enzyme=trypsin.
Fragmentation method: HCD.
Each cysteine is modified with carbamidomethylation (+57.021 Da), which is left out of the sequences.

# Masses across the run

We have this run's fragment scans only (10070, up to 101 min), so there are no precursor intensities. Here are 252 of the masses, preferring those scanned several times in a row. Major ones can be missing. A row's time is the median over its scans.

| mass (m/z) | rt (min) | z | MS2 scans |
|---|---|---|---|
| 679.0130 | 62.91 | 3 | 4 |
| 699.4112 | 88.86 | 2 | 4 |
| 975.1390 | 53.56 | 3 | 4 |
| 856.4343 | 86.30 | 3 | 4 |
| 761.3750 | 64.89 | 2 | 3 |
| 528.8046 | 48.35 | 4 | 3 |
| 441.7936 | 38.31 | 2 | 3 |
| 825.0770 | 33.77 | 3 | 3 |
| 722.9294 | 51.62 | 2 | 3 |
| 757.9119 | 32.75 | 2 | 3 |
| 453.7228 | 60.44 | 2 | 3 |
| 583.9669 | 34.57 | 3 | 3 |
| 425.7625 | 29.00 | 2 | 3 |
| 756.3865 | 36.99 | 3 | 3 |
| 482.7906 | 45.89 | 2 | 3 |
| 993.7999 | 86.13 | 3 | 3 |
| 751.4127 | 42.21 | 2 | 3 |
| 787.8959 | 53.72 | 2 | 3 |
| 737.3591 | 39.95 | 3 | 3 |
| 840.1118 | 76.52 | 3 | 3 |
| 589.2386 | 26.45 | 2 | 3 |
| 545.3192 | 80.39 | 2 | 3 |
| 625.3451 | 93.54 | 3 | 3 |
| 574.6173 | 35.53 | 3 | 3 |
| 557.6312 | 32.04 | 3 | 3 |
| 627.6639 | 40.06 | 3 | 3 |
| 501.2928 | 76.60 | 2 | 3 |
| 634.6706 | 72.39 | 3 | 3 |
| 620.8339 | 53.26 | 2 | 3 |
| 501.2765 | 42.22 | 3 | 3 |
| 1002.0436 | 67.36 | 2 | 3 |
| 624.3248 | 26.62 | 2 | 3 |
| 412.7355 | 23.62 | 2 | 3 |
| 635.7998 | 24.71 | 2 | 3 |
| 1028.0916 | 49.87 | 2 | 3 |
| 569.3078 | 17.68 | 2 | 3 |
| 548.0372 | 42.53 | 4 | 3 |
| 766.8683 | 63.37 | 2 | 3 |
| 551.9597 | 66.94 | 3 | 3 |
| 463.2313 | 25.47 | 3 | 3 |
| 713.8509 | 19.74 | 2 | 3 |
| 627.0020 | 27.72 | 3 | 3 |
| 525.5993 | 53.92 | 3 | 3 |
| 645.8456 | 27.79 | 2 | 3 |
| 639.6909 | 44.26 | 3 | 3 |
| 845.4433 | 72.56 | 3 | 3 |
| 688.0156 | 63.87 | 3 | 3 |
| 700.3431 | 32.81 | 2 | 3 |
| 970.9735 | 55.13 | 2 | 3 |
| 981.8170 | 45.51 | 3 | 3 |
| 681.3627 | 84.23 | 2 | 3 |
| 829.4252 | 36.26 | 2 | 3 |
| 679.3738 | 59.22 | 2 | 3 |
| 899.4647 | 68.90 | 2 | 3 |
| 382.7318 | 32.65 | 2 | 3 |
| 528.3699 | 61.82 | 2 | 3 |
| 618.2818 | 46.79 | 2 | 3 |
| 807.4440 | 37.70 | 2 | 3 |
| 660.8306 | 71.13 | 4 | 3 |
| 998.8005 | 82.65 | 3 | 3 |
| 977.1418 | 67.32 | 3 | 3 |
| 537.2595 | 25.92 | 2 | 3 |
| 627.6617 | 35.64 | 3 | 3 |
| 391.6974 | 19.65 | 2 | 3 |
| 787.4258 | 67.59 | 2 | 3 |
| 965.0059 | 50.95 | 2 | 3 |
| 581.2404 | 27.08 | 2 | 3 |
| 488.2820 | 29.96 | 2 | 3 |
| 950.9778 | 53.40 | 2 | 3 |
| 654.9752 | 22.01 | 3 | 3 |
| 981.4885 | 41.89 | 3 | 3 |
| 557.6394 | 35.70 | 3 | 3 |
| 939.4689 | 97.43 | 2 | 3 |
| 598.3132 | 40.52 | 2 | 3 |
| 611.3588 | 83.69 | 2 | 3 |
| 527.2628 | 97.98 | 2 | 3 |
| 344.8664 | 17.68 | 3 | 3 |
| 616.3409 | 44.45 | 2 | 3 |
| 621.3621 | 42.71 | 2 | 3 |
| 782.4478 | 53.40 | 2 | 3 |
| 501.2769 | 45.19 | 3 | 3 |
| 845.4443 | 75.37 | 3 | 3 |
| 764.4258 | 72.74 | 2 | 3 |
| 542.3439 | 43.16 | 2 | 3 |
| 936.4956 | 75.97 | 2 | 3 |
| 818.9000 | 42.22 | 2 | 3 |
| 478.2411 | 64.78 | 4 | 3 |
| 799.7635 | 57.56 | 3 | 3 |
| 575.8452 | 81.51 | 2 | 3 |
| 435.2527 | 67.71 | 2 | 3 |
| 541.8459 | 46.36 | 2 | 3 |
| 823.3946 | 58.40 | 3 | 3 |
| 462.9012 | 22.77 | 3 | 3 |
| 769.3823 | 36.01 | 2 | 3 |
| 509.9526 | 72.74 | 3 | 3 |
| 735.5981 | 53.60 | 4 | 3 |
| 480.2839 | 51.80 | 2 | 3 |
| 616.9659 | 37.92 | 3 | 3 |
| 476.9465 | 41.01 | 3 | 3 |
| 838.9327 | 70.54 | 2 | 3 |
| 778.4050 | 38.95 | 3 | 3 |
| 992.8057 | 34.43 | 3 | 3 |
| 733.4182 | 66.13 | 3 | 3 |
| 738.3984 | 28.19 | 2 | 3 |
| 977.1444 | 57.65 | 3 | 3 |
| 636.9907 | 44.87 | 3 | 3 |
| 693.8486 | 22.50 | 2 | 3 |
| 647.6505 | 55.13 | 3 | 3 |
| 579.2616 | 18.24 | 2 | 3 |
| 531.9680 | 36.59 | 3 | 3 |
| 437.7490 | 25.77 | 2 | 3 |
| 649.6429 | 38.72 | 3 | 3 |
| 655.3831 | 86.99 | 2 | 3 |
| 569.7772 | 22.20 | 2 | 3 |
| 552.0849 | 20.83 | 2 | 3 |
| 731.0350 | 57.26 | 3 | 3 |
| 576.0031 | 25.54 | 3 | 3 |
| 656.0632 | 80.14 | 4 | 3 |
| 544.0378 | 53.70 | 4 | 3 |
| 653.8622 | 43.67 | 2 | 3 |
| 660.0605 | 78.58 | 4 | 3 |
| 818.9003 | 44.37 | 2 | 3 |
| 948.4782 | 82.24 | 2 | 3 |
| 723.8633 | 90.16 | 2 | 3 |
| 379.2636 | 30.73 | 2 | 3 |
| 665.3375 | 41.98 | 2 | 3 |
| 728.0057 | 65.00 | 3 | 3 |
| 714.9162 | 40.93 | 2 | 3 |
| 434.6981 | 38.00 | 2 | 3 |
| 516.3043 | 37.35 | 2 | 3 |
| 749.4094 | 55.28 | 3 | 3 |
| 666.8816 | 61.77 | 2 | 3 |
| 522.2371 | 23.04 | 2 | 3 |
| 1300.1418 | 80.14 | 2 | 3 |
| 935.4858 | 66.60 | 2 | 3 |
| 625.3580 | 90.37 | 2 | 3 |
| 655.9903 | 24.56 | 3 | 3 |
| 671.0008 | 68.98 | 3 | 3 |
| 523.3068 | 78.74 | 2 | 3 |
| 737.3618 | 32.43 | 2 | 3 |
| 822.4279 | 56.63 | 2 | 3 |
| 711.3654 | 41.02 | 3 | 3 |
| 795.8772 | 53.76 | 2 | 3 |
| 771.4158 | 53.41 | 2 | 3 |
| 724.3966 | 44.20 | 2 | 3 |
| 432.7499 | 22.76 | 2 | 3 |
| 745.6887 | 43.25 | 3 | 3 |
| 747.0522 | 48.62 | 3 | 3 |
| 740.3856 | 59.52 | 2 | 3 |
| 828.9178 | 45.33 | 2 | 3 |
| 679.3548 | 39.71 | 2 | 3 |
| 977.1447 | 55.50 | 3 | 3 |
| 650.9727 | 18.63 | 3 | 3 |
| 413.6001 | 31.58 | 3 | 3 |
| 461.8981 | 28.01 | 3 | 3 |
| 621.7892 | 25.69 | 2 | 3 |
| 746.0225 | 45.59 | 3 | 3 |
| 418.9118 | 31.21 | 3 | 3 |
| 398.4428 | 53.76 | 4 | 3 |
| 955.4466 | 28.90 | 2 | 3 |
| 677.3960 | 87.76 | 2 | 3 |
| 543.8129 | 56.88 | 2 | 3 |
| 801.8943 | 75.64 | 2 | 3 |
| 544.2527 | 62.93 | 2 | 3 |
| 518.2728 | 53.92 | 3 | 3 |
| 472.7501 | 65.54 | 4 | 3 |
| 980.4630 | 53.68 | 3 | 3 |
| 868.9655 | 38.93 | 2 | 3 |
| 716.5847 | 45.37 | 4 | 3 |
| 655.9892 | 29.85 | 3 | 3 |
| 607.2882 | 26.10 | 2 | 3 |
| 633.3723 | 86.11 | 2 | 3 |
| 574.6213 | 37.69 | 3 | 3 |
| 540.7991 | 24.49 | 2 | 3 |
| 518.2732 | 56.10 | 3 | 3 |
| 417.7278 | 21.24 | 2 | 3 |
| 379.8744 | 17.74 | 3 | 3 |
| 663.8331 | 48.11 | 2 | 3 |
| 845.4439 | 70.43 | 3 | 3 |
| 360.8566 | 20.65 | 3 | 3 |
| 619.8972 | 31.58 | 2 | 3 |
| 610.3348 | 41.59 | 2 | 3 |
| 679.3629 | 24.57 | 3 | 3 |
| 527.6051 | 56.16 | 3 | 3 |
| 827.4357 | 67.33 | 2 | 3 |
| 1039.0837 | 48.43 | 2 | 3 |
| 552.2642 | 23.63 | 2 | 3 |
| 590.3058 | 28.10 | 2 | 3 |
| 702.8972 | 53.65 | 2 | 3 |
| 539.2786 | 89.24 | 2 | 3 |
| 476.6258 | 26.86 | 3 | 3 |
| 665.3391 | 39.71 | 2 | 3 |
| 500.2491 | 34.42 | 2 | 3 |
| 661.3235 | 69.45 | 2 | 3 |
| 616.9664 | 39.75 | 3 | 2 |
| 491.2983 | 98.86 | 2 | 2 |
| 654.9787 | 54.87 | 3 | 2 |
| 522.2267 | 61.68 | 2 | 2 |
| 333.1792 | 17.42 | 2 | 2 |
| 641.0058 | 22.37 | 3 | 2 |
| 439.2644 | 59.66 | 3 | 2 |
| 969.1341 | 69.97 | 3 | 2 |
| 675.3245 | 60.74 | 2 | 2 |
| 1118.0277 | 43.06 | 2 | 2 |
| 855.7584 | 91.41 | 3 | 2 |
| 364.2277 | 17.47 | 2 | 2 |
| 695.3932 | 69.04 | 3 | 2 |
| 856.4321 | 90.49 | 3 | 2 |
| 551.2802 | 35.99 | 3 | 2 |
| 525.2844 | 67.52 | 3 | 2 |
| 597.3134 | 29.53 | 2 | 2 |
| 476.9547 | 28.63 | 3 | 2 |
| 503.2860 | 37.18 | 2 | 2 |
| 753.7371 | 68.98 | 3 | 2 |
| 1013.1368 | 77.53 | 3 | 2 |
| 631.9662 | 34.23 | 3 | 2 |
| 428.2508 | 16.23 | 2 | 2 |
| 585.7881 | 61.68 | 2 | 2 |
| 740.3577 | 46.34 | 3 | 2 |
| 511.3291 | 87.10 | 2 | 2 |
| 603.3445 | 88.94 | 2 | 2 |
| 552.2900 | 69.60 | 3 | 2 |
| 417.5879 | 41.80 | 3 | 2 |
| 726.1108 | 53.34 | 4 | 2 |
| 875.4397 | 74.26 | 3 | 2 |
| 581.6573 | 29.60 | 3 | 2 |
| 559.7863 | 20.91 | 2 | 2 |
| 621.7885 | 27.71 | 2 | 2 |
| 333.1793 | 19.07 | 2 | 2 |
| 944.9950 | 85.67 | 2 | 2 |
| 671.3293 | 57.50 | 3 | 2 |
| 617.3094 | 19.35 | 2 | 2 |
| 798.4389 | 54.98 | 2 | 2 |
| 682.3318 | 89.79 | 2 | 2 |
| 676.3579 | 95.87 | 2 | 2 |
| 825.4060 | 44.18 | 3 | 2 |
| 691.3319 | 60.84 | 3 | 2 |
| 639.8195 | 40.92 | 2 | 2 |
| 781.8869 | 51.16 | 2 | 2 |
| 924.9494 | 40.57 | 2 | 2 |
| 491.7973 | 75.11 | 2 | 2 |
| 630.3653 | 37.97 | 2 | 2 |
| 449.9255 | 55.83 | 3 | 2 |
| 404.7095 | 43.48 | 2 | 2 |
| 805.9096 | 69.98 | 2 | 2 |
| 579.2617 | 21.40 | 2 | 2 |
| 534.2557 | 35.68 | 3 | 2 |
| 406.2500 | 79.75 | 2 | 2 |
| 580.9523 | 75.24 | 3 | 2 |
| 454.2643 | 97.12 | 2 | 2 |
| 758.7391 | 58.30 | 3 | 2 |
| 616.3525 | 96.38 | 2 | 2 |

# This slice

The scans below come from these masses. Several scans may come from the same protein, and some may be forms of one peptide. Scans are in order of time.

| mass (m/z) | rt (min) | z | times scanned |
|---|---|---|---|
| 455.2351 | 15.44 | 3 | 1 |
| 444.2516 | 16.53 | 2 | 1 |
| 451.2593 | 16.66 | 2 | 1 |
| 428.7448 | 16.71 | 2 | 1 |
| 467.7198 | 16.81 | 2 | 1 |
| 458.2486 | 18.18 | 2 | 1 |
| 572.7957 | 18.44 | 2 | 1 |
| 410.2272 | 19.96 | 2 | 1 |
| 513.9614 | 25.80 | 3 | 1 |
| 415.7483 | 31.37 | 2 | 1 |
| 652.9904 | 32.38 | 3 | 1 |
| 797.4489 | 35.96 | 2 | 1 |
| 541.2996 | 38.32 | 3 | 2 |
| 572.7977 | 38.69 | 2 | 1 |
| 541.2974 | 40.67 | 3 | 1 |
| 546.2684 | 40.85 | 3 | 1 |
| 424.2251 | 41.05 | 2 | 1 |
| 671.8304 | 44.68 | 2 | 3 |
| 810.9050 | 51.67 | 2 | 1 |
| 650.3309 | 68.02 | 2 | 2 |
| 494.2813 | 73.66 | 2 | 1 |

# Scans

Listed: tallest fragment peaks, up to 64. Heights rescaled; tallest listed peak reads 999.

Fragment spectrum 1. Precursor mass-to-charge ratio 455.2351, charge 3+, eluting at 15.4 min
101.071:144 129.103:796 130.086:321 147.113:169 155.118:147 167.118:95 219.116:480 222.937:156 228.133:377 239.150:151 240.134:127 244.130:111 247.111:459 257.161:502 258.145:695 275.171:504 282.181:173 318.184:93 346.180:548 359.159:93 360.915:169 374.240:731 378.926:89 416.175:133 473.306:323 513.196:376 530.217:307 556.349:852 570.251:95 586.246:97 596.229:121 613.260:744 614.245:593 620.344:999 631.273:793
Likeliest peptide: KDDGNTIM(ox)VVQK (secure)
Labelled peaks: {"imm. Q": 101.071, "y(1)-H2O": 129.103, "y(1)-NH3": 130.086, "y(1)": 147.113, "internal-M(ox)V-CO": 219.116, "internal-VQ": 228.133, "b(2)": 244.130, "internal-M(ox)V": 247.111, "y(2)-H2O": 257.161, "y(2)-NH3": 258.145, "y(2)": 275.171, "internal-M(ox)VV": 346.180, "b(3)": 359.159, "y(3)": 374.240, "b(4)": 416.175, "y(4)": 473.306, "b(5)-NH3": 513.196, "b(5)": 530.217, "y(5)-CH4SO": 556.349, "b(6)-H2O": 613.260, "b(6)-NH3": 614.245, "y(5)": 620.344, "b(6)": 631.273}

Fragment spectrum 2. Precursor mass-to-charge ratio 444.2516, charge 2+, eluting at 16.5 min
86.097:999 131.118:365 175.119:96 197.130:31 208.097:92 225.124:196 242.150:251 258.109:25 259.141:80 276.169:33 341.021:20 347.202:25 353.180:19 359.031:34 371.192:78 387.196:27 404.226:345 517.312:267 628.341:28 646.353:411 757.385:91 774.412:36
Likeliest peptide: LQELGATR (secure)
Labelled peaks: {"imm. L/I": 86.097, "y(1)": 175.119, "b(2)-NH3": 225.124, "b(2)": 242.150, "internal-QE": 258.109, "y(2)-NH3": 259.141, "y(2)": 276.169, "y(3)": 347.202, "b(3)-H2O": 353.180, "b(3)": 371.192, "y(4)-NH3": 387.196, "y(4)": 404.226, "y(5)": 517.312, "y(6)-H2O": 628.341, "y(6)": 646.353, "y(7)-NH3": 757.385, "y(7)": 774.412}

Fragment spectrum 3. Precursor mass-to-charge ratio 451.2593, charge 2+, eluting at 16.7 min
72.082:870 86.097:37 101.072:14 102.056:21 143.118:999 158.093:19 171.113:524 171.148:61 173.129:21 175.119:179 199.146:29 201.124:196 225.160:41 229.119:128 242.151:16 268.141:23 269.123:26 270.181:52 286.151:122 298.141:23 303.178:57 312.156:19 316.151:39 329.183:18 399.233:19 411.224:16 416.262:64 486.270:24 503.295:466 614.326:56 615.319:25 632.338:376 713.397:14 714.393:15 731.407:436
Likeliest peptide: AVVESIQR (secure)
Labelled peaks: {"imm. V": 72.082, "imm. L/I": 86.097, "imm. Q": 101.072, "imm. E": 102.056, "a(2)": 143.118, "y(1)-NH3": 158.093, "b(2)": 171.113, "internal-VV-CO": 171.148, "internal-SI-CO": 173.129, "y(1)": 175.119, "internal-VV": 199.146, "internal-SI": 201.124, "internal-VE": 229.119, "internal-IQ": 242.151, "b(3)": 270.181, "y(2)-NH3": 286.151, "internal-VES-H2O": 298.141, "y(2)": 303.178, "internal-VES": 316.151, "internal-SIQ": 329.183, "y(3)-NH3": 399.233, "y(3)": 416.262, "y(4)-NH3": 486.270, "y(4)": 503.295, "y(5)-H2O": 614.326, "y(5)": 632.338, "y(6)-H2O": 713.397, "y(6)": 731.407}

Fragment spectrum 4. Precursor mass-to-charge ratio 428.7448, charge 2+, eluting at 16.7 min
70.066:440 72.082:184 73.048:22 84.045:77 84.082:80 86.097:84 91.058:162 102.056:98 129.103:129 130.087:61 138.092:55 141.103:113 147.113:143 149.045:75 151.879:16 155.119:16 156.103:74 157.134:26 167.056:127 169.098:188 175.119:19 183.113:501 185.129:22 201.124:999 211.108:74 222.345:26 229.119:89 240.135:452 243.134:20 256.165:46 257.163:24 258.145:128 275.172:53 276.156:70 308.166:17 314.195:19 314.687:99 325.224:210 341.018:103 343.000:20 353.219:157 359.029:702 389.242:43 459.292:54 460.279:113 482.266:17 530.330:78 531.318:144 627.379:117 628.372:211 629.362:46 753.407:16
Likeliest peptide: EVPAAIQ(deam)K (probable)
Labelled peaks: {"imm. P": 70.066, "imm. V": 72.082, "imm. E-H2O": 84.045, "imm. K-NH3": 84.082, "imm. L/I": 86.097, "a(1)": 102.056, "y(1)-H2O": 129.103, "y(1)-NH3": 130.087, "internal-PA-CO": 141.103, "y(1)": 147.113, "internal-AI-CO": 157.134, "internal-PA": 169.098, "internal-AI": 185.129, "a(2)": 201.124, "b(2)-H2O": 211.108, "b(2)": 229.119, "internal-PAA": 240.135, "internal-IQ(deam)": 243.134, "internal-AAI": 256.165, "y(2)-H2O": 258.145, "y(2)": 276.156, "b(3)-H2O": 308.166, "y(6)²⁺": 314.687, "internal-PAAI": 353.219, "y(3)": 389.242, "y(4)": 460.279, "internal-PAAIQ(deam)": 482.266, "y(5)": 531.318, "y(6)": 628.372}

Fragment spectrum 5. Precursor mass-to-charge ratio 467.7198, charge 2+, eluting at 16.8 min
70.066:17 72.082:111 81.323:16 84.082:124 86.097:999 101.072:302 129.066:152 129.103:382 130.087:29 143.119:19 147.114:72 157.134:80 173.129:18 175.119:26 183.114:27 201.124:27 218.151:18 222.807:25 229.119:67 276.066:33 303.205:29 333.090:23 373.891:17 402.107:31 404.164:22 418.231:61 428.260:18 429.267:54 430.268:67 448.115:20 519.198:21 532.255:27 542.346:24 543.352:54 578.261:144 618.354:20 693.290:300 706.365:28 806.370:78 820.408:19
Likeliest peptide: GALDCS(fo)GVK (probable)
Labelled peaks: {"imm. V": 72.082, "imm. K-NH3": 84.082, "imm. L/I": 86.097, "a(2)": 101.072, "b(2)": 129.066, "y(1)-H2O": 129.103, "y(1)-NH3": 130.087, "y(1)": 147.114, "internal-LD-CO": 201.124, "internal-LD": 229.119, "internal-DC": 276.066, "y(3)": 303.205, "internal-CS(fo)G": 333.090, "y(4)": 418.231, "internal-DCS(fo)G": 448.115, "y(5)": 578.261, "y(6)": 693.290, "y(7)": 806.370}

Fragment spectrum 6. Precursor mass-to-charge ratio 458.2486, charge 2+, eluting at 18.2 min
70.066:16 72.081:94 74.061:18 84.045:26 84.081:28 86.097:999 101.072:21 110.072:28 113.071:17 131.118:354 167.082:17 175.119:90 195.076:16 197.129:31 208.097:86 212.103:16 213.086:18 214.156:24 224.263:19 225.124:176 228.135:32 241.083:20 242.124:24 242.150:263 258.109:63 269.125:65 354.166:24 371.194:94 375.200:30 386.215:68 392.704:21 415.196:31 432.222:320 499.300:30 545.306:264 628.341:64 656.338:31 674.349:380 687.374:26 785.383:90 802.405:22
Compared with scan 2, the neutral mass is about 27.99 Da heavier. The peaks in common include that scan's b(2), b(3) and y(1). Moved by the same mass: that scan's y(3) to 375.200, y(4) to 432.222, y(5) to 545.306, y(6) to 674.349, y(7) to 802.405.
Likeliest peptide: LQELGAT(fo)R (probable)
Labelled peaks: {"imm. E-H2O": 84.045, "imm. L/I": 86.097, "imm. Q": 101.072, "y(1)": 175.119, "a(2)": 214.156, "b(2)-NH3": 225.124, "b(2)": 242.150, "internal-QE": 258.109, "b(3)-NH3": 354.166, "b(3)": 371.194, "y(3)": 375.200, "y(7)-H2O²⁺": 392.704, "y(4)-NH3": 415.196, "y(4)": 432.222, "y(5)": 545.306, "y(6)-H2O": 656.338, "y(6)": 674.349, "y(7)-NH3": 785.383, "y(7)": 802.405}

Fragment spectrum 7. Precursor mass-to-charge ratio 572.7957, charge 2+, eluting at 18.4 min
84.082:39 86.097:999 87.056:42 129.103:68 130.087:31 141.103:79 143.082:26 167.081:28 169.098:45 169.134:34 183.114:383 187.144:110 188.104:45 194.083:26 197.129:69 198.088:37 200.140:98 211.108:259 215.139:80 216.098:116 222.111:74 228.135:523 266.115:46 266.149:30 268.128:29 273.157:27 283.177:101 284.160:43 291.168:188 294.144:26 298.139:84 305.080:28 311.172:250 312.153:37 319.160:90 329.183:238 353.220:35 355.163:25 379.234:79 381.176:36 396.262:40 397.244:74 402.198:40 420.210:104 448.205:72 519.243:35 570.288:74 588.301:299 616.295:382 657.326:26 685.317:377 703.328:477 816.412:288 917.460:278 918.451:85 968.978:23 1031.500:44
Likeliest peptide: LNTLS(fo)PAEGSK (favoured)
Labelled peaks: {"imm. K-NH3": 84.082, "imm. L/I": 86.097, "imm. N": 87.056, "y(1)-H2O": 129.103, "y(1)-NH3": 130.087, "internal-PA-CO": 141.103, "internal-PA": 169.098, "internal-TL-CO": 187.144, "internal-NT-CO": 188.104, "internal-TL-H2O": 197.129, "internal-NT-H2O": 198.088, "a(2)": 200.140, "b(2)-NH3": 211.108, "internal-TL": 215.139, "internal-NT": 216.098, "b(2)": 228.135, "y(3)-H2O": 273.157, "y(3)": 291.168, "internal-PAE": 298.139, "b(3)-H2O": 311.172, "b(3)-NH3": 312.153, "b(3)": 329.183, "internal-PAEG": 355.163, "y(4)-H2O": 402.198, "y(4)": 420.210, "y(6)-H2O": 570.288, "y(6)": 588.301, "y(7)-H2O": 685.317, "y(7)": 703.328, "y(8)": 816.412, "y(9)": 917.460, "y(10)": 1031.500}

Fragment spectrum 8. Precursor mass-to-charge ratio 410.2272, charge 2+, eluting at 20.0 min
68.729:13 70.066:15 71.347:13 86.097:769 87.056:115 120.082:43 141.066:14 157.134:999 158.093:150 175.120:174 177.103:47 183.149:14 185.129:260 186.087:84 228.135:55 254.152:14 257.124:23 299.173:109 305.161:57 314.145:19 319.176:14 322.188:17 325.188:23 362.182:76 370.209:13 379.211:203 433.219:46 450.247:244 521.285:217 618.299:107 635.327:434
Likeliest peptide: ALNAAGFR (secure)
Labelled peaks: {"imm. L/I": 86.097, "imm. N": 87.056, "imm. F": 120.082, "a(2)": 157.134, "y(1)-NH3": 158.093, "y(1)": 175.120, "b(2)": 185.129, "internal-NA": 186.087, "internal-LN": 228.135, "internal-NAA": 257.124, "b(3)": 299.173, "y(2)-NH3": 305.161, "internal-NAAG": 314.145, "y(2)": 322.188, "y(3)-NH3": 362.182, "b(4)": 370.209, "y(3)": 379.211, "y(4)-NH3": 433.219, "y(4)": 450.247, "y(5)": 521.285, "y(6)-NH3": 618.299, "y(6)": 635.327}

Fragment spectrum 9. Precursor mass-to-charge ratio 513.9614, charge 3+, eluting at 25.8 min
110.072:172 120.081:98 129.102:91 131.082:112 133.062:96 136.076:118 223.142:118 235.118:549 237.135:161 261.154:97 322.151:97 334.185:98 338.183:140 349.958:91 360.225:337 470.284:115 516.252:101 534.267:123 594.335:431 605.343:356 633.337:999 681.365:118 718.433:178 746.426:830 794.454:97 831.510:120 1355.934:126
Likeliest peptide: ERFTVLISPHVNK (secure)
Labelled peaks: {"imm. H": 110.072, "imm. F": 120.081, "y(1)-H2O": 129.102, "y(2)²⁺": 131.082, "internal-PH": 235.118, "internal-HV": 237.135, "y(2)": 261.154, "internal-SPH": 322.151, "internal-PHV": 334.185, "y(3)": 360.225, "b(4)-H2O": 516.252, "b(4)": 534.267, "y(5)": 594.335, "a(5)": 605.343, "b(5)": 633.337, "y(6)": 681.365, "b(6)": 746.426, "y(7)": 794.454}

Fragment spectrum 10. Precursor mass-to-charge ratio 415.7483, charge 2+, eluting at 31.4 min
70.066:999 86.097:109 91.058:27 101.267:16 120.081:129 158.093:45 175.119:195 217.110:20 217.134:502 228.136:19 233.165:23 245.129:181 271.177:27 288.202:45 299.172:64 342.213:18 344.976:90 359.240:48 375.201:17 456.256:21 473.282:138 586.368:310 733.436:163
Likeliest peptide: PFLNALR (secure)
Labelled peaks: {"imm. P": 70.066, "imm. L/I": 86.097, "imm. F": 120.081, "y(1)-NH3": 158.093, "y(1)": 175.119, "a(2)": 217.134, "internal-LN": 228.136, "b(2)": 245.129, "y(2)-NH3": 271.177, "y(2)": 288.202, "internal-LNA": 299.172, "y(3)-NH3": 342.213, "y(3)": 359.240, "internal-FLN": 375.201, "y(4)-NH3": 456.256, "y(4)": 473.282, "y(5)": 586.368, "y(6)": 733.436}

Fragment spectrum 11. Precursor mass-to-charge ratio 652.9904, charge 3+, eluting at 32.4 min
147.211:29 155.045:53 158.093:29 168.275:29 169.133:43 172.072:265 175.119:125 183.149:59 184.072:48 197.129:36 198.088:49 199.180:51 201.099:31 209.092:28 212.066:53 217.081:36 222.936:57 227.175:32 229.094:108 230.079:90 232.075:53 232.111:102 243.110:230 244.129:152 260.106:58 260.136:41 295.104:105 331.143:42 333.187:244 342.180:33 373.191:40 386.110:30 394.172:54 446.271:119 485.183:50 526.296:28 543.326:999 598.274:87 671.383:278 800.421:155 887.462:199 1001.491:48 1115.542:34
Likeliest peptide: GNACVILNNNSEQPIGTR (secure)
Labelled peaks: {"b(2)-NH3": 155.045, "y(1)-NH3": 158.093, "b(2)": 172.072, "y(1)": 175.119, "internal-IL-CO": 199.180, "internal-NN-CO": 201.099, "internal-SE": 217.081, "internal-IL": 227.175, "internal-NN": 229.094, "internal-AC": 232.075, "internal-CV-CO": 232.111, "b(3)": 243.110, "internal-CV": 260.106, "internal-ACV": 331.143, "y(3)": 333.187, "internal-LNN": 342.180, "internal-CVI": 373.191, "b(4)-NH3": 386.110, "y(4)": 446.271, "b(5)-NH3": 485.183, "y(5)-NH3": 526.296, "y(5)": 543.326, "b(6)-NH3": 598.274, "y(6)": 671.383, "y(7)": 800.421, "y(8)": 887.462, "y(9)": 1001.491, "y(10)": 1115.542}

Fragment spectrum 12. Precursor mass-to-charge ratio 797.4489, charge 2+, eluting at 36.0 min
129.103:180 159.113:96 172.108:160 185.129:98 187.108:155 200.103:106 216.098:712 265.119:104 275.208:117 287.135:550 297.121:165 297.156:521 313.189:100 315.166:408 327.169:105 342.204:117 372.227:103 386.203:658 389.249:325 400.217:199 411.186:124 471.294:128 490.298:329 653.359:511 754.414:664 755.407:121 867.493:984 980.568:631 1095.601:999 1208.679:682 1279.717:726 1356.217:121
Likeliest peptide: VSQALDILTYTNKK (secure)
Labelled peaks: {"y(1)-H2O": 129.103, "a(2)": 159.113, "internal-QA-CO": 172.108, "internal-AL": 185.129, "b(2)": 187.108, "internal-QA": 200.103, "internal-SQ": 216.098, "internal-TY": 265.119, "y(2)": 275.208, "internal-SQA": 287.135, "b(3)-H2O": 297.156, "internal-QAL": 313.189, "b(3)": 315.166, "internal-LDI": 342.204, "y(3)-NH3": 372.227, "b(4)": 386.203, "y(3)": 389.249, "internal-SQAL": 400.217, "y(4)": 490.298, "y(5)": 653.359, "y(6)": 754.414, "y(7)": 867.493, "y(8)": 980.568, "y(9)": 1095.601, "y(10)": 1208.679, "y(11)": 1279.717}

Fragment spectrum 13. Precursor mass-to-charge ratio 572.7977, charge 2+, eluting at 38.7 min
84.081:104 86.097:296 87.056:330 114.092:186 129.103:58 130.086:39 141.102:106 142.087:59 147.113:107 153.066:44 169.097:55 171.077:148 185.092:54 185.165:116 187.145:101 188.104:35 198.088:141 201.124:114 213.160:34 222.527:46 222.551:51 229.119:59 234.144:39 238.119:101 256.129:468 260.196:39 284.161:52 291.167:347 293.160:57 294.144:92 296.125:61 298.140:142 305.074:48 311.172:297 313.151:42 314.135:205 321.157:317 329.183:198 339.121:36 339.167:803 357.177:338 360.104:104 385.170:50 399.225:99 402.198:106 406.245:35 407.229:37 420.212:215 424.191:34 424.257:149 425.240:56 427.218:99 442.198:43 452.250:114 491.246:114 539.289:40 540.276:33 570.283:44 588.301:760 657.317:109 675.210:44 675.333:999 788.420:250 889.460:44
Likeliest peptide: (fo)-LNTLSPAEGSK (probable)
Labelled peaks: {"imm. K-NH3": 84.081, "imm. L/I": 86.097, "imm. N": 87.056, "a(1)": 114.092, "y(1)-H2O": 129.103, "y(1)-NH3": 130.086, "internal-PA-CO": 141.102, "b(1)": 142.087, "y(1)": 147.113, "internal-PA": 169.097, "internal-SP": 185.092, "internal-LS": 201.124, "y(2)": 234.144, "b(2)-H2O": 238.119, "b(2)": 256.129, "y(3)": 291.167, "internal-PAE": 298.140, "a(3)": 329.183, "b(3)-H2O": 339.167, "b(3)": 357.177, "internal-SPAE": 385.170, "internal-TLSP": 399.225, "y(4)-H2O": 402.198, "y(4)": 420.212, "b(4)-H2O": 452.250, "y(5)": 491.246, "b(5)-H2O": 539.289, "y(6)-H2O": 570.283, "y(6)": 588.301, "y(7)-H2O": 657.317, "y(7)": 675.333, "y(8)": 788.420, "y(9)": 889.460}

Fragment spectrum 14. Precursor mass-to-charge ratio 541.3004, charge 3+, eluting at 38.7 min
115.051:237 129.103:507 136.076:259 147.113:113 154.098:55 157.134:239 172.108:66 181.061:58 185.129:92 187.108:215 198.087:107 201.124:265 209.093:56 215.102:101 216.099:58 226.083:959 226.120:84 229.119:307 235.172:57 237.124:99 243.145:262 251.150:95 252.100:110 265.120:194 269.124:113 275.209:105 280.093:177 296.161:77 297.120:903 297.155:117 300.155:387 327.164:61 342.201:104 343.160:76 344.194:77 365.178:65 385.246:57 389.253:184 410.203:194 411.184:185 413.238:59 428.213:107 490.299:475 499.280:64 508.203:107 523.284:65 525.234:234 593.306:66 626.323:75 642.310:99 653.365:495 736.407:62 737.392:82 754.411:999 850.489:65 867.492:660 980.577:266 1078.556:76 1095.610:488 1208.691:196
Likeliest peptide: (fo)-VSQALDILTYTNKK (uncertain); VS(fo)QALDILTYTNKK (outside chance)
The peaks do not settle the modification site.
Labelled peaks (top candidate): {"y(1)-H2O": 129.103, "imm. Y": 136.076, "y(1)": 147.113, "a(2)": 187.108, "b(2)": 215.102, "y(2)": 275.209, "internal-ALD": 300.155, "internal-LDI": 342.201, "b(3)": 343.160, "internal-TNK": 344.194, "y(3)": 389.253, "internal-ALDI": 413.238, "internal-QALD": 428.213, "y(4)": 490.299, "b(6)": 642.310, "y(5)": 653.365, "y(6)-H2O": 736.407, "b(7)-H2O": 737.392, "y(6)": 754.411, "y(7)": 867.492, "y(8)": 980.577, "y(9)": 1095.610, "y(10)": 1208.691}

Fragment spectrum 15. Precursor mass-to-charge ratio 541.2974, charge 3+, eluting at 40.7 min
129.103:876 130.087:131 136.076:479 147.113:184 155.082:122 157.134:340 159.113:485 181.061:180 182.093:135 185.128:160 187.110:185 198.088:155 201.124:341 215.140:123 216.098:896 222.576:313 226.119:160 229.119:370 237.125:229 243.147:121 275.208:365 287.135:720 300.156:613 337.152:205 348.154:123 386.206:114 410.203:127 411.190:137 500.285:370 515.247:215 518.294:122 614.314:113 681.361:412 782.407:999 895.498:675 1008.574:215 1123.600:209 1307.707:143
Relative to scan 12, this peptide measures about 27.99 Da heavier. Shared peaks include scan 12's b(2), b(4) and y(2). Shifted by that mass: that scan's y(4) to 518.294, y(5) to 681.361, y(6) to 782.407, y(7) to 895.498, y(8) to 1008.574.
Likeliest peptide: VSQALDILTYT(fo)NKK (probable)
Labelled peaks: {"y(1)-H2O": 129.103, "y(1)-NH3": 130.087, "imm. Y": 136.076, "y(1)": 147.113, "internal-AL-CO": 157.134, "a(2)": 159.113, "internal-AL": 185.128, "b(2)": 187.110, "internal-SQ-H2O": 198.088, "internal-LD-CO": 201.124, "internal-LT": 215.140, "internal-SQ": 216.098, "internal-LD": 229.119, "internal-NK": 243.147, "y(2)": 275.208, "internal-SQA": 287.135, "internal-ALD": 300.156, "b(4)": 386.206, "y(4)-H2O": 500.285, "y(4)": 518.294, "b(6)": 614.314, "y(5)": 681.361, "y(6)": 782.407, "y(7)": 895.498, "y(8)": 1008.574, "y(9)": 1123.600, "y(11)": 1307.707}

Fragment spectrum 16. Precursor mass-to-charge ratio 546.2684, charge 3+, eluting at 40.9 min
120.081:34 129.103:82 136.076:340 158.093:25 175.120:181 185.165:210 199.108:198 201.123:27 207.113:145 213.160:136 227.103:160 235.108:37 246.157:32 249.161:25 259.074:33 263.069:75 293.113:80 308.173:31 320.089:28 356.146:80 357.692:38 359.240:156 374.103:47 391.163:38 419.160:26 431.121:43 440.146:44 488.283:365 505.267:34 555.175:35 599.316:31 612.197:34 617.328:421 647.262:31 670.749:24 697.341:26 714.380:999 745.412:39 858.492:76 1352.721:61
Likeliest peptide: VLYEM(ox)DGVPEELAR (secure)
Labelled peaks: {"imm. Y": 136.076, "y(1)-NH3": 158.093, "y(1)": 175.120, "a(2)": 185.165, "internal-PE-CO": 199.108, "b(2)": 213.160, "internal-PE": 227.103, "y(2)": 246.157, "internal-M(ox)D": 263.069, "internal-YE": 293.113, "internal-M(ox)DG": 320.089, "internal-PEE": 356.146, "y(6)²⁺": 357.692, "y(3)": 359.240, "internal-M(ox)DGV": 419.160, "y(4)": 488.283, "b(4)": 505.267, "internal-YEM(ox)D": 555.175, "y(5)-H2O": 599.316, "y(5)": 617.328, "y(6)": 714.380}

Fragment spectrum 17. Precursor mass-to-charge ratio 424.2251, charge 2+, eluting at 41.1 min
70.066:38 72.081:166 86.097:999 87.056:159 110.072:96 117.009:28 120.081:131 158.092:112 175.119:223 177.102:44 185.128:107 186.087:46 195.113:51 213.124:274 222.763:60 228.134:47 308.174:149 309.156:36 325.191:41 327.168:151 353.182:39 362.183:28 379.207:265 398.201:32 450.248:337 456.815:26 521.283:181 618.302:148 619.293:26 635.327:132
Compared with scan 8, this peptide measures about 28.00 Da heavier. The peaks in common include scan 8's y(1), y(3), y(4), y(5) and y(6). Shifted by that mass: scan 8's b(2) to 213.124, b(3) to 327.168, b(4) to 398.201.
Likeliest peptide: (fo)-ALNAAGFR (probable)
Labelled peaks: {"imm. L/I": 86.097, "imm. N": 87.056, "imm. F": 120.081, "y(1)-NH3": 158.092, "y(1)": 175.119, "a(2)": 185.128, "internal-NA": 186.087, "b(2)-H2O": 195.113, "b(2)": 213.124, "internal-LN": 228.134, "b(3)-H2O": 309.156, "b(3)": 327.168, "y(3)-NH3": 362.183, "y(3)": 379.207, "b(4)": 398.201, "y(4)": 450.248, "y(5)": 521.283, "y(6)-NH3": 618.302, "y(6)": 635.327}

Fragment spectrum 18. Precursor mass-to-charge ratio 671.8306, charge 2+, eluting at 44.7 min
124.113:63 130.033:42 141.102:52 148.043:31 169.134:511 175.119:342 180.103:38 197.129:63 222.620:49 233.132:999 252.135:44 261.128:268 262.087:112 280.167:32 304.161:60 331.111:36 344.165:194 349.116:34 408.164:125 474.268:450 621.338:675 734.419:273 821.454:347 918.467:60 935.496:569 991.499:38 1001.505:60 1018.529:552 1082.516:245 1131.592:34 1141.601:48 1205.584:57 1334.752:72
Likeliest peptide: M(ox)LM(ox)ITSFTNPR (probable)
Labelled peaks: {"y(1)": 175.119, "b(2)-CH4SO": 197.129, "a(2)": 233.132, "b(2)": 261.128, "b(3)-CH4SO": 344.165, "b(3)": 408.164, "y(8)-NH3": 918.467, "y(8)": 935.496, "y(9)-CH4SO": 1018.529}

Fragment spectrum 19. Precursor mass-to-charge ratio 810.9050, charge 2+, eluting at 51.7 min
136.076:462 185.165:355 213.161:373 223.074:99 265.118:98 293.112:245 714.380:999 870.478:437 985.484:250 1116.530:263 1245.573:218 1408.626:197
Likeliest peptide: VLYEMDGVPEELAR (probable)
Labelled peaks: {"imm. Y": 136.076, "a(2)": 185.165, "b(2)": 213.161, "internal-YE-CO": 265.118, "internal-YE": 293.112, "y(6)": 714.380, "y(8)": 870.478, "y(9)": 985.484, "y(10)": 1116.530, "y(11)": 1245.573, "y(12)": 1408.626}

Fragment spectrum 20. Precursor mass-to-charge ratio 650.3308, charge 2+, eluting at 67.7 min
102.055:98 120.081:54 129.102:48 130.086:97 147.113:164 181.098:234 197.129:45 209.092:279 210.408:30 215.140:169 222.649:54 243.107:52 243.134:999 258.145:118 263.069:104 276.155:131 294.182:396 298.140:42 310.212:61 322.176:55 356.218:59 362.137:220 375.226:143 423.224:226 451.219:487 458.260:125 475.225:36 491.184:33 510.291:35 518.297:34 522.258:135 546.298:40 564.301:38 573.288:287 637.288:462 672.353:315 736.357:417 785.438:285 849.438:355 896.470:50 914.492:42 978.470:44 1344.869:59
Likeliest peptide: (pyro)-QPLELVDM(ox)VEK (secure)
Labelled peaks: {"imm. E": 102.055, "y(1)-H2O": 129.102, "y(1)-NH3": 130.086, "y(1)": 147.113, "a(2)": 181.098, "b(2)": 209.092, "internal-LE-CO": 215.140, "internal-LE": 243.134, "y(2)-H2O": 258.145, "internal-DM(ox)": 263.069, "y(2)": 276.155, "a(3)": 294.182, "b(3)": 322.176, "internal-LEL": 356.218, "internal-VDM(ox)": 362.137, "y(3)": 375.226, "a(4)": 423.224, "b(4)": 451.219, "y(4)-CH4SO": 458.260, "internal-LVDM(ox)": 475.225, "internal-DM(ox)VE": 491.184, "y(4)": 522.258, "b(5)-H2O": 546.298, "b(5)": 564.301, "y(5)-CH4SO": 573.288, "y(5)": 637.288, "y(6)-CH4SO": 672.353, "y(6)": 736.357, "y(7)-CH4SO": 785.438, "y(7)": 849.438}

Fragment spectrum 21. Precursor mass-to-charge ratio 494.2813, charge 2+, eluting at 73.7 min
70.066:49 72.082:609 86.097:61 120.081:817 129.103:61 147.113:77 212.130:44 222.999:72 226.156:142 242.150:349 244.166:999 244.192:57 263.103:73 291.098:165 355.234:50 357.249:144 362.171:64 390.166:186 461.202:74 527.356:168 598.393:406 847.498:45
Likeliest peptide: (fo)-DFVAAVLPK (probable)
Labelled peaks: {"imm. P": 70.066, "imm. V": 72.082, "imm. L/I": 86.097, "imm. F": 120.081, "y(1)-H2O": 129.103, "y(1)": 147.113, "y(2)-H2O": 226.156, "internal-VAA": 242.150, "y(2)": 244.166, "a(2)": 263.103, "b(2)": 291.098, "internal-AAVL": 355.234, "y(3)": 357.249, "a(3)": 362.171, "b(3)": 390.166, "b(4)": 461.202, "y(5)": 527.356, "y(6)": 598.393}

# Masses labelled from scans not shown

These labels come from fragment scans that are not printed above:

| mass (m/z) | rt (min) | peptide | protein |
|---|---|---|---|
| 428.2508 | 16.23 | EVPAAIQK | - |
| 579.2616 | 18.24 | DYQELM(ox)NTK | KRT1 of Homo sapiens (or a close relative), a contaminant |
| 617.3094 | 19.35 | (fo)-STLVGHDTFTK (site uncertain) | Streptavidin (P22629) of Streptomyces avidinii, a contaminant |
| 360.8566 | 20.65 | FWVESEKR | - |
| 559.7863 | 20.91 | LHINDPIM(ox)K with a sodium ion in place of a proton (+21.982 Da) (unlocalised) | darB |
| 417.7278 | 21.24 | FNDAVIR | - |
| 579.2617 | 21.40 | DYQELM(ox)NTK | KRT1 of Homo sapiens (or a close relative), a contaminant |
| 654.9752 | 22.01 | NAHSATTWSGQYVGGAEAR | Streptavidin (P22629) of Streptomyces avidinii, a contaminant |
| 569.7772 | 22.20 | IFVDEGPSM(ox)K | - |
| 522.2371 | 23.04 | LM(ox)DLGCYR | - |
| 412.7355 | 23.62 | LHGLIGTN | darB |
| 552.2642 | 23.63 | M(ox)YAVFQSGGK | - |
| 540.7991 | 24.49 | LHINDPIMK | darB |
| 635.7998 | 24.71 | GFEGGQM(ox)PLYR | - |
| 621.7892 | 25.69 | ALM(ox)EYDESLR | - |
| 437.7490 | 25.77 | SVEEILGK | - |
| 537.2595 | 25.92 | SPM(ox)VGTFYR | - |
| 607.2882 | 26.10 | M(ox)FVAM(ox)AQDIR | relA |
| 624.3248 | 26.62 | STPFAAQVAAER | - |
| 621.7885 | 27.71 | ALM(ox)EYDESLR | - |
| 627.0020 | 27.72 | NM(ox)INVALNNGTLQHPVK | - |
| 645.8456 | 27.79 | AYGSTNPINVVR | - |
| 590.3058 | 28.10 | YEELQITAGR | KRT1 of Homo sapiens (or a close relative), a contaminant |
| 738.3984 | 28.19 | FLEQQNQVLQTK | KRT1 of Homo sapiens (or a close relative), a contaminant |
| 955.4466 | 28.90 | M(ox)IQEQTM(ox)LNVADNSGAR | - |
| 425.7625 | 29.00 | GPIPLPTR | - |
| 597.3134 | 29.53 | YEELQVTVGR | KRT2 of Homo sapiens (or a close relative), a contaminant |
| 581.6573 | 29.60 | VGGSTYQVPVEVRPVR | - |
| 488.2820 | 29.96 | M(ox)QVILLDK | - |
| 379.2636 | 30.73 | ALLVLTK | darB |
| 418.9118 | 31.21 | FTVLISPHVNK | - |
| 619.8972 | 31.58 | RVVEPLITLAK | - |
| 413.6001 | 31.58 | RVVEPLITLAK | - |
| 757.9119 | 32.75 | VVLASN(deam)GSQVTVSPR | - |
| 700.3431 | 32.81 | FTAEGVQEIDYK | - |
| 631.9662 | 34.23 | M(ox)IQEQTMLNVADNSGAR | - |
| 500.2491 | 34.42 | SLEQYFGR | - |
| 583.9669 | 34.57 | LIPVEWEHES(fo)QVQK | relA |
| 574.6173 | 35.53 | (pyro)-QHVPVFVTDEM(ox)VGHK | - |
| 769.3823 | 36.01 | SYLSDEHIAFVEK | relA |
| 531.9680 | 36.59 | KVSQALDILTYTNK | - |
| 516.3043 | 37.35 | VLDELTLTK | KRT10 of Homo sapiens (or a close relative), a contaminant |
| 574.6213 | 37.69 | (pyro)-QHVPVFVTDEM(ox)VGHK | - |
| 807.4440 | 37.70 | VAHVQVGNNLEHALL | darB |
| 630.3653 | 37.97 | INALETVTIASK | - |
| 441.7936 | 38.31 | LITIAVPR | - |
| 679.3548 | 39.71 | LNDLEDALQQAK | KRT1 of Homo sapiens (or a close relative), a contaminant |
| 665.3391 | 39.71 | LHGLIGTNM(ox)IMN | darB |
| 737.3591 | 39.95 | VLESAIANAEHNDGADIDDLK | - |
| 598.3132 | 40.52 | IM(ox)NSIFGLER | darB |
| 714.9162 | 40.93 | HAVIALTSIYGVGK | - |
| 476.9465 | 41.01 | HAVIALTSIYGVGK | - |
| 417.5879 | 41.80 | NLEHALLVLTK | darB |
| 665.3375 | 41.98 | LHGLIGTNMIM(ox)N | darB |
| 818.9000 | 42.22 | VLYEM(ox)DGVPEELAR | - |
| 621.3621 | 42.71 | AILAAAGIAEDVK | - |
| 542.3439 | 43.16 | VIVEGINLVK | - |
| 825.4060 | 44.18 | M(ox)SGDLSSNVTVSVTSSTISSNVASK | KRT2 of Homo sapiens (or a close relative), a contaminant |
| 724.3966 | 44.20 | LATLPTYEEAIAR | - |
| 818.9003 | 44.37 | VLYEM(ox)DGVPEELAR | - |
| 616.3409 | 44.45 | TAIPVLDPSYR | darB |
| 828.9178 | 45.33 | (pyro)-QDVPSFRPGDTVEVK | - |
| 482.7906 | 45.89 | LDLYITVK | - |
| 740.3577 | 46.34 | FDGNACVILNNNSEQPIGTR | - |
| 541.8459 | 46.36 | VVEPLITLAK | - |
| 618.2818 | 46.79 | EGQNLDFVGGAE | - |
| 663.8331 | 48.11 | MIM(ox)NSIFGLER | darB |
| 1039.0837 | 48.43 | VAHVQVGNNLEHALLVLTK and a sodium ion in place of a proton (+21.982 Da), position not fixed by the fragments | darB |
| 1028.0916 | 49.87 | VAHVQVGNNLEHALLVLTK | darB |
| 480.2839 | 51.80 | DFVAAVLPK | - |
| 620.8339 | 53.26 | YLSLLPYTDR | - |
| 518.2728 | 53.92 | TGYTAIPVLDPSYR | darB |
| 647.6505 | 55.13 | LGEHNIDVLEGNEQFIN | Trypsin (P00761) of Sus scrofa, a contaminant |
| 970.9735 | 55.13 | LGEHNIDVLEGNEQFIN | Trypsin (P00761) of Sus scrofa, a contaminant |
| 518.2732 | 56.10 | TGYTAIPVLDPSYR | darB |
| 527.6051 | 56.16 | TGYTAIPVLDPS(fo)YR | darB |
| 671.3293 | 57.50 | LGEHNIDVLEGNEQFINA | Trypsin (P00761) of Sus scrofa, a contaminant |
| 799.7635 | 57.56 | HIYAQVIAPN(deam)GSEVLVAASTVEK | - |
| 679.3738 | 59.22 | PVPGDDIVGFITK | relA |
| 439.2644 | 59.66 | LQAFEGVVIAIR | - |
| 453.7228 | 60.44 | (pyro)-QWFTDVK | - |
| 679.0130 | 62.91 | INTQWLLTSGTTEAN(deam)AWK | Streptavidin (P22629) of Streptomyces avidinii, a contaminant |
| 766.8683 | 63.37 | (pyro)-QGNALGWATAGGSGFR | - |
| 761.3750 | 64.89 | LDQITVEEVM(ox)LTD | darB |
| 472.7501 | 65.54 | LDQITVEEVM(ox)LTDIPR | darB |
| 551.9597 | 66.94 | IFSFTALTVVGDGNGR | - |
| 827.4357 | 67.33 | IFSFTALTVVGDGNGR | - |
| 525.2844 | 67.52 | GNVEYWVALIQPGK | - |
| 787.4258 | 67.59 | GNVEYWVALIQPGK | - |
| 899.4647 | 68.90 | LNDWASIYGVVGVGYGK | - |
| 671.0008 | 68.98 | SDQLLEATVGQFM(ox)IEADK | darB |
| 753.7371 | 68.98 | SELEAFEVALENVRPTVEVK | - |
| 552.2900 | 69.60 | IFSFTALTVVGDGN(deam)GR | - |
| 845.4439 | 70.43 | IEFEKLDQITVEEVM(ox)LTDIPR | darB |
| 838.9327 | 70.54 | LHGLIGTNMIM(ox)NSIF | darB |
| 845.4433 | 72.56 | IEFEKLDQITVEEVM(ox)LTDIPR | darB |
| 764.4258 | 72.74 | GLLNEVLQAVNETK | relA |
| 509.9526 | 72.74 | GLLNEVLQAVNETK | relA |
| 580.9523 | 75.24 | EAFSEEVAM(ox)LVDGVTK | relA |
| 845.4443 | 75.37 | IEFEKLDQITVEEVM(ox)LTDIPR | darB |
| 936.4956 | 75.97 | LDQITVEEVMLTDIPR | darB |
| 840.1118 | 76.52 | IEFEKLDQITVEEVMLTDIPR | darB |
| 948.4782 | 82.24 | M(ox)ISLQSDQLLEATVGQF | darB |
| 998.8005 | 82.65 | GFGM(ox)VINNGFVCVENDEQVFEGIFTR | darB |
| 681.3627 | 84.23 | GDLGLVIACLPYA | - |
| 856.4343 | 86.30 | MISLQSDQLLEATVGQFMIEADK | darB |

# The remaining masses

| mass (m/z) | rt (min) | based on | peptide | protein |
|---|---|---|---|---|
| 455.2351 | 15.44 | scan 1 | KDDGNTIM(ox)VVQK | - |
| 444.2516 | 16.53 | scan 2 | LQELGATR | - |
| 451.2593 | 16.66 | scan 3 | AVVESIQR | - |
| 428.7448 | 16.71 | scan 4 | EVPAAIQ(deam)K | - |
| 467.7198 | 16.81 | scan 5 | GALDCS(fo)GVK | - |
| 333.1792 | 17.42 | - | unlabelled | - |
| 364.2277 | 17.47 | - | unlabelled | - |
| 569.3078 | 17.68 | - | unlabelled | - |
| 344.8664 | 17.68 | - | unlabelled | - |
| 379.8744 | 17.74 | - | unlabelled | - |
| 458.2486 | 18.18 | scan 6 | LQELGAT(fo)R | - |
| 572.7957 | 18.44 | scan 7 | LNTLS(fo)PAEGSK (uncertain) | - |
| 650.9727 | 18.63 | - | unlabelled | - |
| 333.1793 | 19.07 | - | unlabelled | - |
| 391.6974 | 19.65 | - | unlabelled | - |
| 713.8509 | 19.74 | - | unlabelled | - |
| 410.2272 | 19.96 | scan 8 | ALNAAGFR | - |
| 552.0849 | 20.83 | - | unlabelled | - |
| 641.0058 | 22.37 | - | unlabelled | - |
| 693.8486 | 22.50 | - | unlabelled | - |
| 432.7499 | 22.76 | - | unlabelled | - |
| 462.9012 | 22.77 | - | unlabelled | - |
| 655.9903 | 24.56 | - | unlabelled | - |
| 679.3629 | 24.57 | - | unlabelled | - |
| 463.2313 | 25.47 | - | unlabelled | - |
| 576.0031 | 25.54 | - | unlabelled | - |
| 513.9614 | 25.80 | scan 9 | ERFTVLISPHVNK | - |
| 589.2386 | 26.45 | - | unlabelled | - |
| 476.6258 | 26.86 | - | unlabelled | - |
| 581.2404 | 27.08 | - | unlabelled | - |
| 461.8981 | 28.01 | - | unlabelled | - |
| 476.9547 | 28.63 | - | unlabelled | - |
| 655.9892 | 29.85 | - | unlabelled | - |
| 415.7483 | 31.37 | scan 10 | PFLNALR | - |
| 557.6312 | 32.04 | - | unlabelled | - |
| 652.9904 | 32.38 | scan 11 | GNACVILNNNSEQPIGTR | - |
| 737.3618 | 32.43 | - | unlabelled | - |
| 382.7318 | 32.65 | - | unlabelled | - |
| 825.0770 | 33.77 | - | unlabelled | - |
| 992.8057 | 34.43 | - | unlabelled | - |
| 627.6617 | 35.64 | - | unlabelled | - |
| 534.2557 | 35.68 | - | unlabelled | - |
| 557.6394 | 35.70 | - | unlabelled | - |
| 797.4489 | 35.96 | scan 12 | VSQALDILTYTNKK | - |
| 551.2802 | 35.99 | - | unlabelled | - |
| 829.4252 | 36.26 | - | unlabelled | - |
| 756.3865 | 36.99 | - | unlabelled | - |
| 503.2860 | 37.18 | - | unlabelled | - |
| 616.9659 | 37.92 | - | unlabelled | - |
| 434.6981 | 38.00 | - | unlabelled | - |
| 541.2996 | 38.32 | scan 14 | (fo)-VSQALDILTYTNKK (only a guess) | - |
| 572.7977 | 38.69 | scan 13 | (fo)-LNTLSPAEGSK | - |
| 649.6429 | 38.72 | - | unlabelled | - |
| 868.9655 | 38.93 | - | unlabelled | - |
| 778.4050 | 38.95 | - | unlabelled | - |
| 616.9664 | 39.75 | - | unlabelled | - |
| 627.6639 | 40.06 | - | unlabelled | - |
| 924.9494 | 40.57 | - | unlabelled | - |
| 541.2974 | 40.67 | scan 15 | VSQALDILTYT(fo)NKK | - |
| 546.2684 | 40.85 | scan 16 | VLYEM(ox)DGVPEELAR | - |
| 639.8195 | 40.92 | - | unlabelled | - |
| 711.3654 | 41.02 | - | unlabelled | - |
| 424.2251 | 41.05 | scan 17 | (fo)-ALNAAGFR | - |
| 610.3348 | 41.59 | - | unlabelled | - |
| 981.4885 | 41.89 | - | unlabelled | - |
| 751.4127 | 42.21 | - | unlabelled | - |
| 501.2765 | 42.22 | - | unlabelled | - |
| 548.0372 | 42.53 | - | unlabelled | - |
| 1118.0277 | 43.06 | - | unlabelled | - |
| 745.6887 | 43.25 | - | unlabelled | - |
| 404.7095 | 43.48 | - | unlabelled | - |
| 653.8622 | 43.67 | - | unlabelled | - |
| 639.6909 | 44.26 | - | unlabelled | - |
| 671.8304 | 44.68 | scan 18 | M(ox)LM(ox)ITSFTNPR | - |
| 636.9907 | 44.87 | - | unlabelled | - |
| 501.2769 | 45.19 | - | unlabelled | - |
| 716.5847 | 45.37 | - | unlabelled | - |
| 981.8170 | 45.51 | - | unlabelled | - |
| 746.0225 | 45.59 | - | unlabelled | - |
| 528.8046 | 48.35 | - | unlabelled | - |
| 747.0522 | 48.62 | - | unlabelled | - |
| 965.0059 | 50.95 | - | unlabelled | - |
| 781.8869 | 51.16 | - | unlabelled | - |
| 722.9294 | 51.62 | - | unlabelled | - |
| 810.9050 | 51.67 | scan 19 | VLYEMDGVPEELAR | - |
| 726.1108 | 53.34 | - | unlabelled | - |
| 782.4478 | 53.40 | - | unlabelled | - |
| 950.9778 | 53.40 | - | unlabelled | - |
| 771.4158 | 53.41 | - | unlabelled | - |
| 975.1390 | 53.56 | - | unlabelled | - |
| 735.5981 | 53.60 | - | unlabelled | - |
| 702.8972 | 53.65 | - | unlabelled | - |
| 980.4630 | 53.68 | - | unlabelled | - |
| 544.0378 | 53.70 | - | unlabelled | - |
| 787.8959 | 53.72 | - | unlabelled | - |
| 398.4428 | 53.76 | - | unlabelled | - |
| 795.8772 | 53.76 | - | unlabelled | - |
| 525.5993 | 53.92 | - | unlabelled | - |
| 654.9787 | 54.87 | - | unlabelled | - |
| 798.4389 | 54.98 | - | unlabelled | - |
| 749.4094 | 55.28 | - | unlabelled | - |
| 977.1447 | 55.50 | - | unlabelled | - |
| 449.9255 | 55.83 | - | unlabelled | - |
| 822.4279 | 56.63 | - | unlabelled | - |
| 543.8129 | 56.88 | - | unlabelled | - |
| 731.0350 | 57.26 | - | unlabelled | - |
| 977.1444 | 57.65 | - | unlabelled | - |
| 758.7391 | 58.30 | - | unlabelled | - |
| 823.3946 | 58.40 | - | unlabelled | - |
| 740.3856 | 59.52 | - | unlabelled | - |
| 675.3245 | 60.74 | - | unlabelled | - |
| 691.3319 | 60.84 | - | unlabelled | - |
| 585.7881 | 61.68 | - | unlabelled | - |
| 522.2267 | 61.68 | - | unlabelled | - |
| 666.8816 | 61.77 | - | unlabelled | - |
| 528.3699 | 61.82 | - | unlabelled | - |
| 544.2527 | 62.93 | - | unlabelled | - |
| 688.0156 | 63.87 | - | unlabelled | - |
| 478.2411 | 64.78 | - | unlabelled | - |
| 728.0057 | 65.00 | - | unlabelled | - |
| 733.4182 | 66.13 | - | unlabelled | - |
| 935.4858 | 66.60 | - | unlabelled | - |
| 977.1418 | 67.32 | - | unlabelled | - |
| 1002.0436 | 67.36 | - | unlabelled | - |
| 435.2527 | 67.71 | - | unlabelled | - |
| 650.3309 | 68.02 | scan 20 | (pyro)-QPLELVDM(ox)VEK | - |
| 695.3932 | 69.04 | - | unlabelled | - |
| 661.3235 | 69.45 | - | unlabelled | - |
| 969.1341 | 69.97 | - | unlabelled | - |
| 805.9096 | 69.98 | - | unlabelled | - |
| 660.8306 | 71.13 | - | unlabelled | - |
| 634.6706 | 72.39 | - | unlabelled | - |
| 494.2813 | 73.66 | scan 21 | (fo)-DFVAAVLPK | - |
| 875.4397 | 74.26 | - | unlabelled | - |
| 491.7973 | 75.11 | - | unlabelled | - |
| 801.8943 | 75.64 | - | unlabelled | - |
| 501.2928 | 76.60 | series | likely an ethoxylated polymer, one of a series 44.026 Da apart in neutral mass | - |
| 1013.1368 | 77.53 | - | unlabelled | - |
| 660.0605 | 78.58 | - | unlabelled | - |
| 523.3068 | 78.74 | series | likely an ethoxylated polymer, one of a series 44.026 Da apart in neutral mass | - |
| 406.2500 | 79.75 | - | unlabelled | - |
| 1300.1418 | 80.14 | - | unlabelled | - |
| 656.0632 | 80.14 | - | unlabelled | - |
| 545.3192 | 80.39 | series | likely an ethoxylated polymer, one of a series 44.026 Da apart in neutral mass | - |
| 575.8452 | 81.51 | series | likely an ethoxylated polymer, one of a series 44.026 Da apart in neutral mass | - |
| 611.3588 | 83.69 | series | likely an ethoxylated polymer, one of a series 44.026 Da apart in neutral mass | - |
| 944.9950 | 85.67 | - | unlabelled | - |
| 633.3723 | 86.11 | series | likely an ethoxylated polymer, one of a series 44.026 Da apart in neutral mass | - |
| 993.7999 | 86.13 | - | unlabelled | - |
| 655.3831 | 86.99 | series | likely an ethoxylated polymer, one of a series 44.026 Da apart in neutral mass | - |
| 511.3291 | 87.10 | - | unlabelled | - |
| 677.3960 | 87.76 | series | likely an ethoxylated polymer, one of a series 44.026 Da apart in neutral mass | - |
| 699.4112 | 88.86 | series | likely an ethoxylated polymer, one of a series 44.026 Da apart in neutral mass | - |
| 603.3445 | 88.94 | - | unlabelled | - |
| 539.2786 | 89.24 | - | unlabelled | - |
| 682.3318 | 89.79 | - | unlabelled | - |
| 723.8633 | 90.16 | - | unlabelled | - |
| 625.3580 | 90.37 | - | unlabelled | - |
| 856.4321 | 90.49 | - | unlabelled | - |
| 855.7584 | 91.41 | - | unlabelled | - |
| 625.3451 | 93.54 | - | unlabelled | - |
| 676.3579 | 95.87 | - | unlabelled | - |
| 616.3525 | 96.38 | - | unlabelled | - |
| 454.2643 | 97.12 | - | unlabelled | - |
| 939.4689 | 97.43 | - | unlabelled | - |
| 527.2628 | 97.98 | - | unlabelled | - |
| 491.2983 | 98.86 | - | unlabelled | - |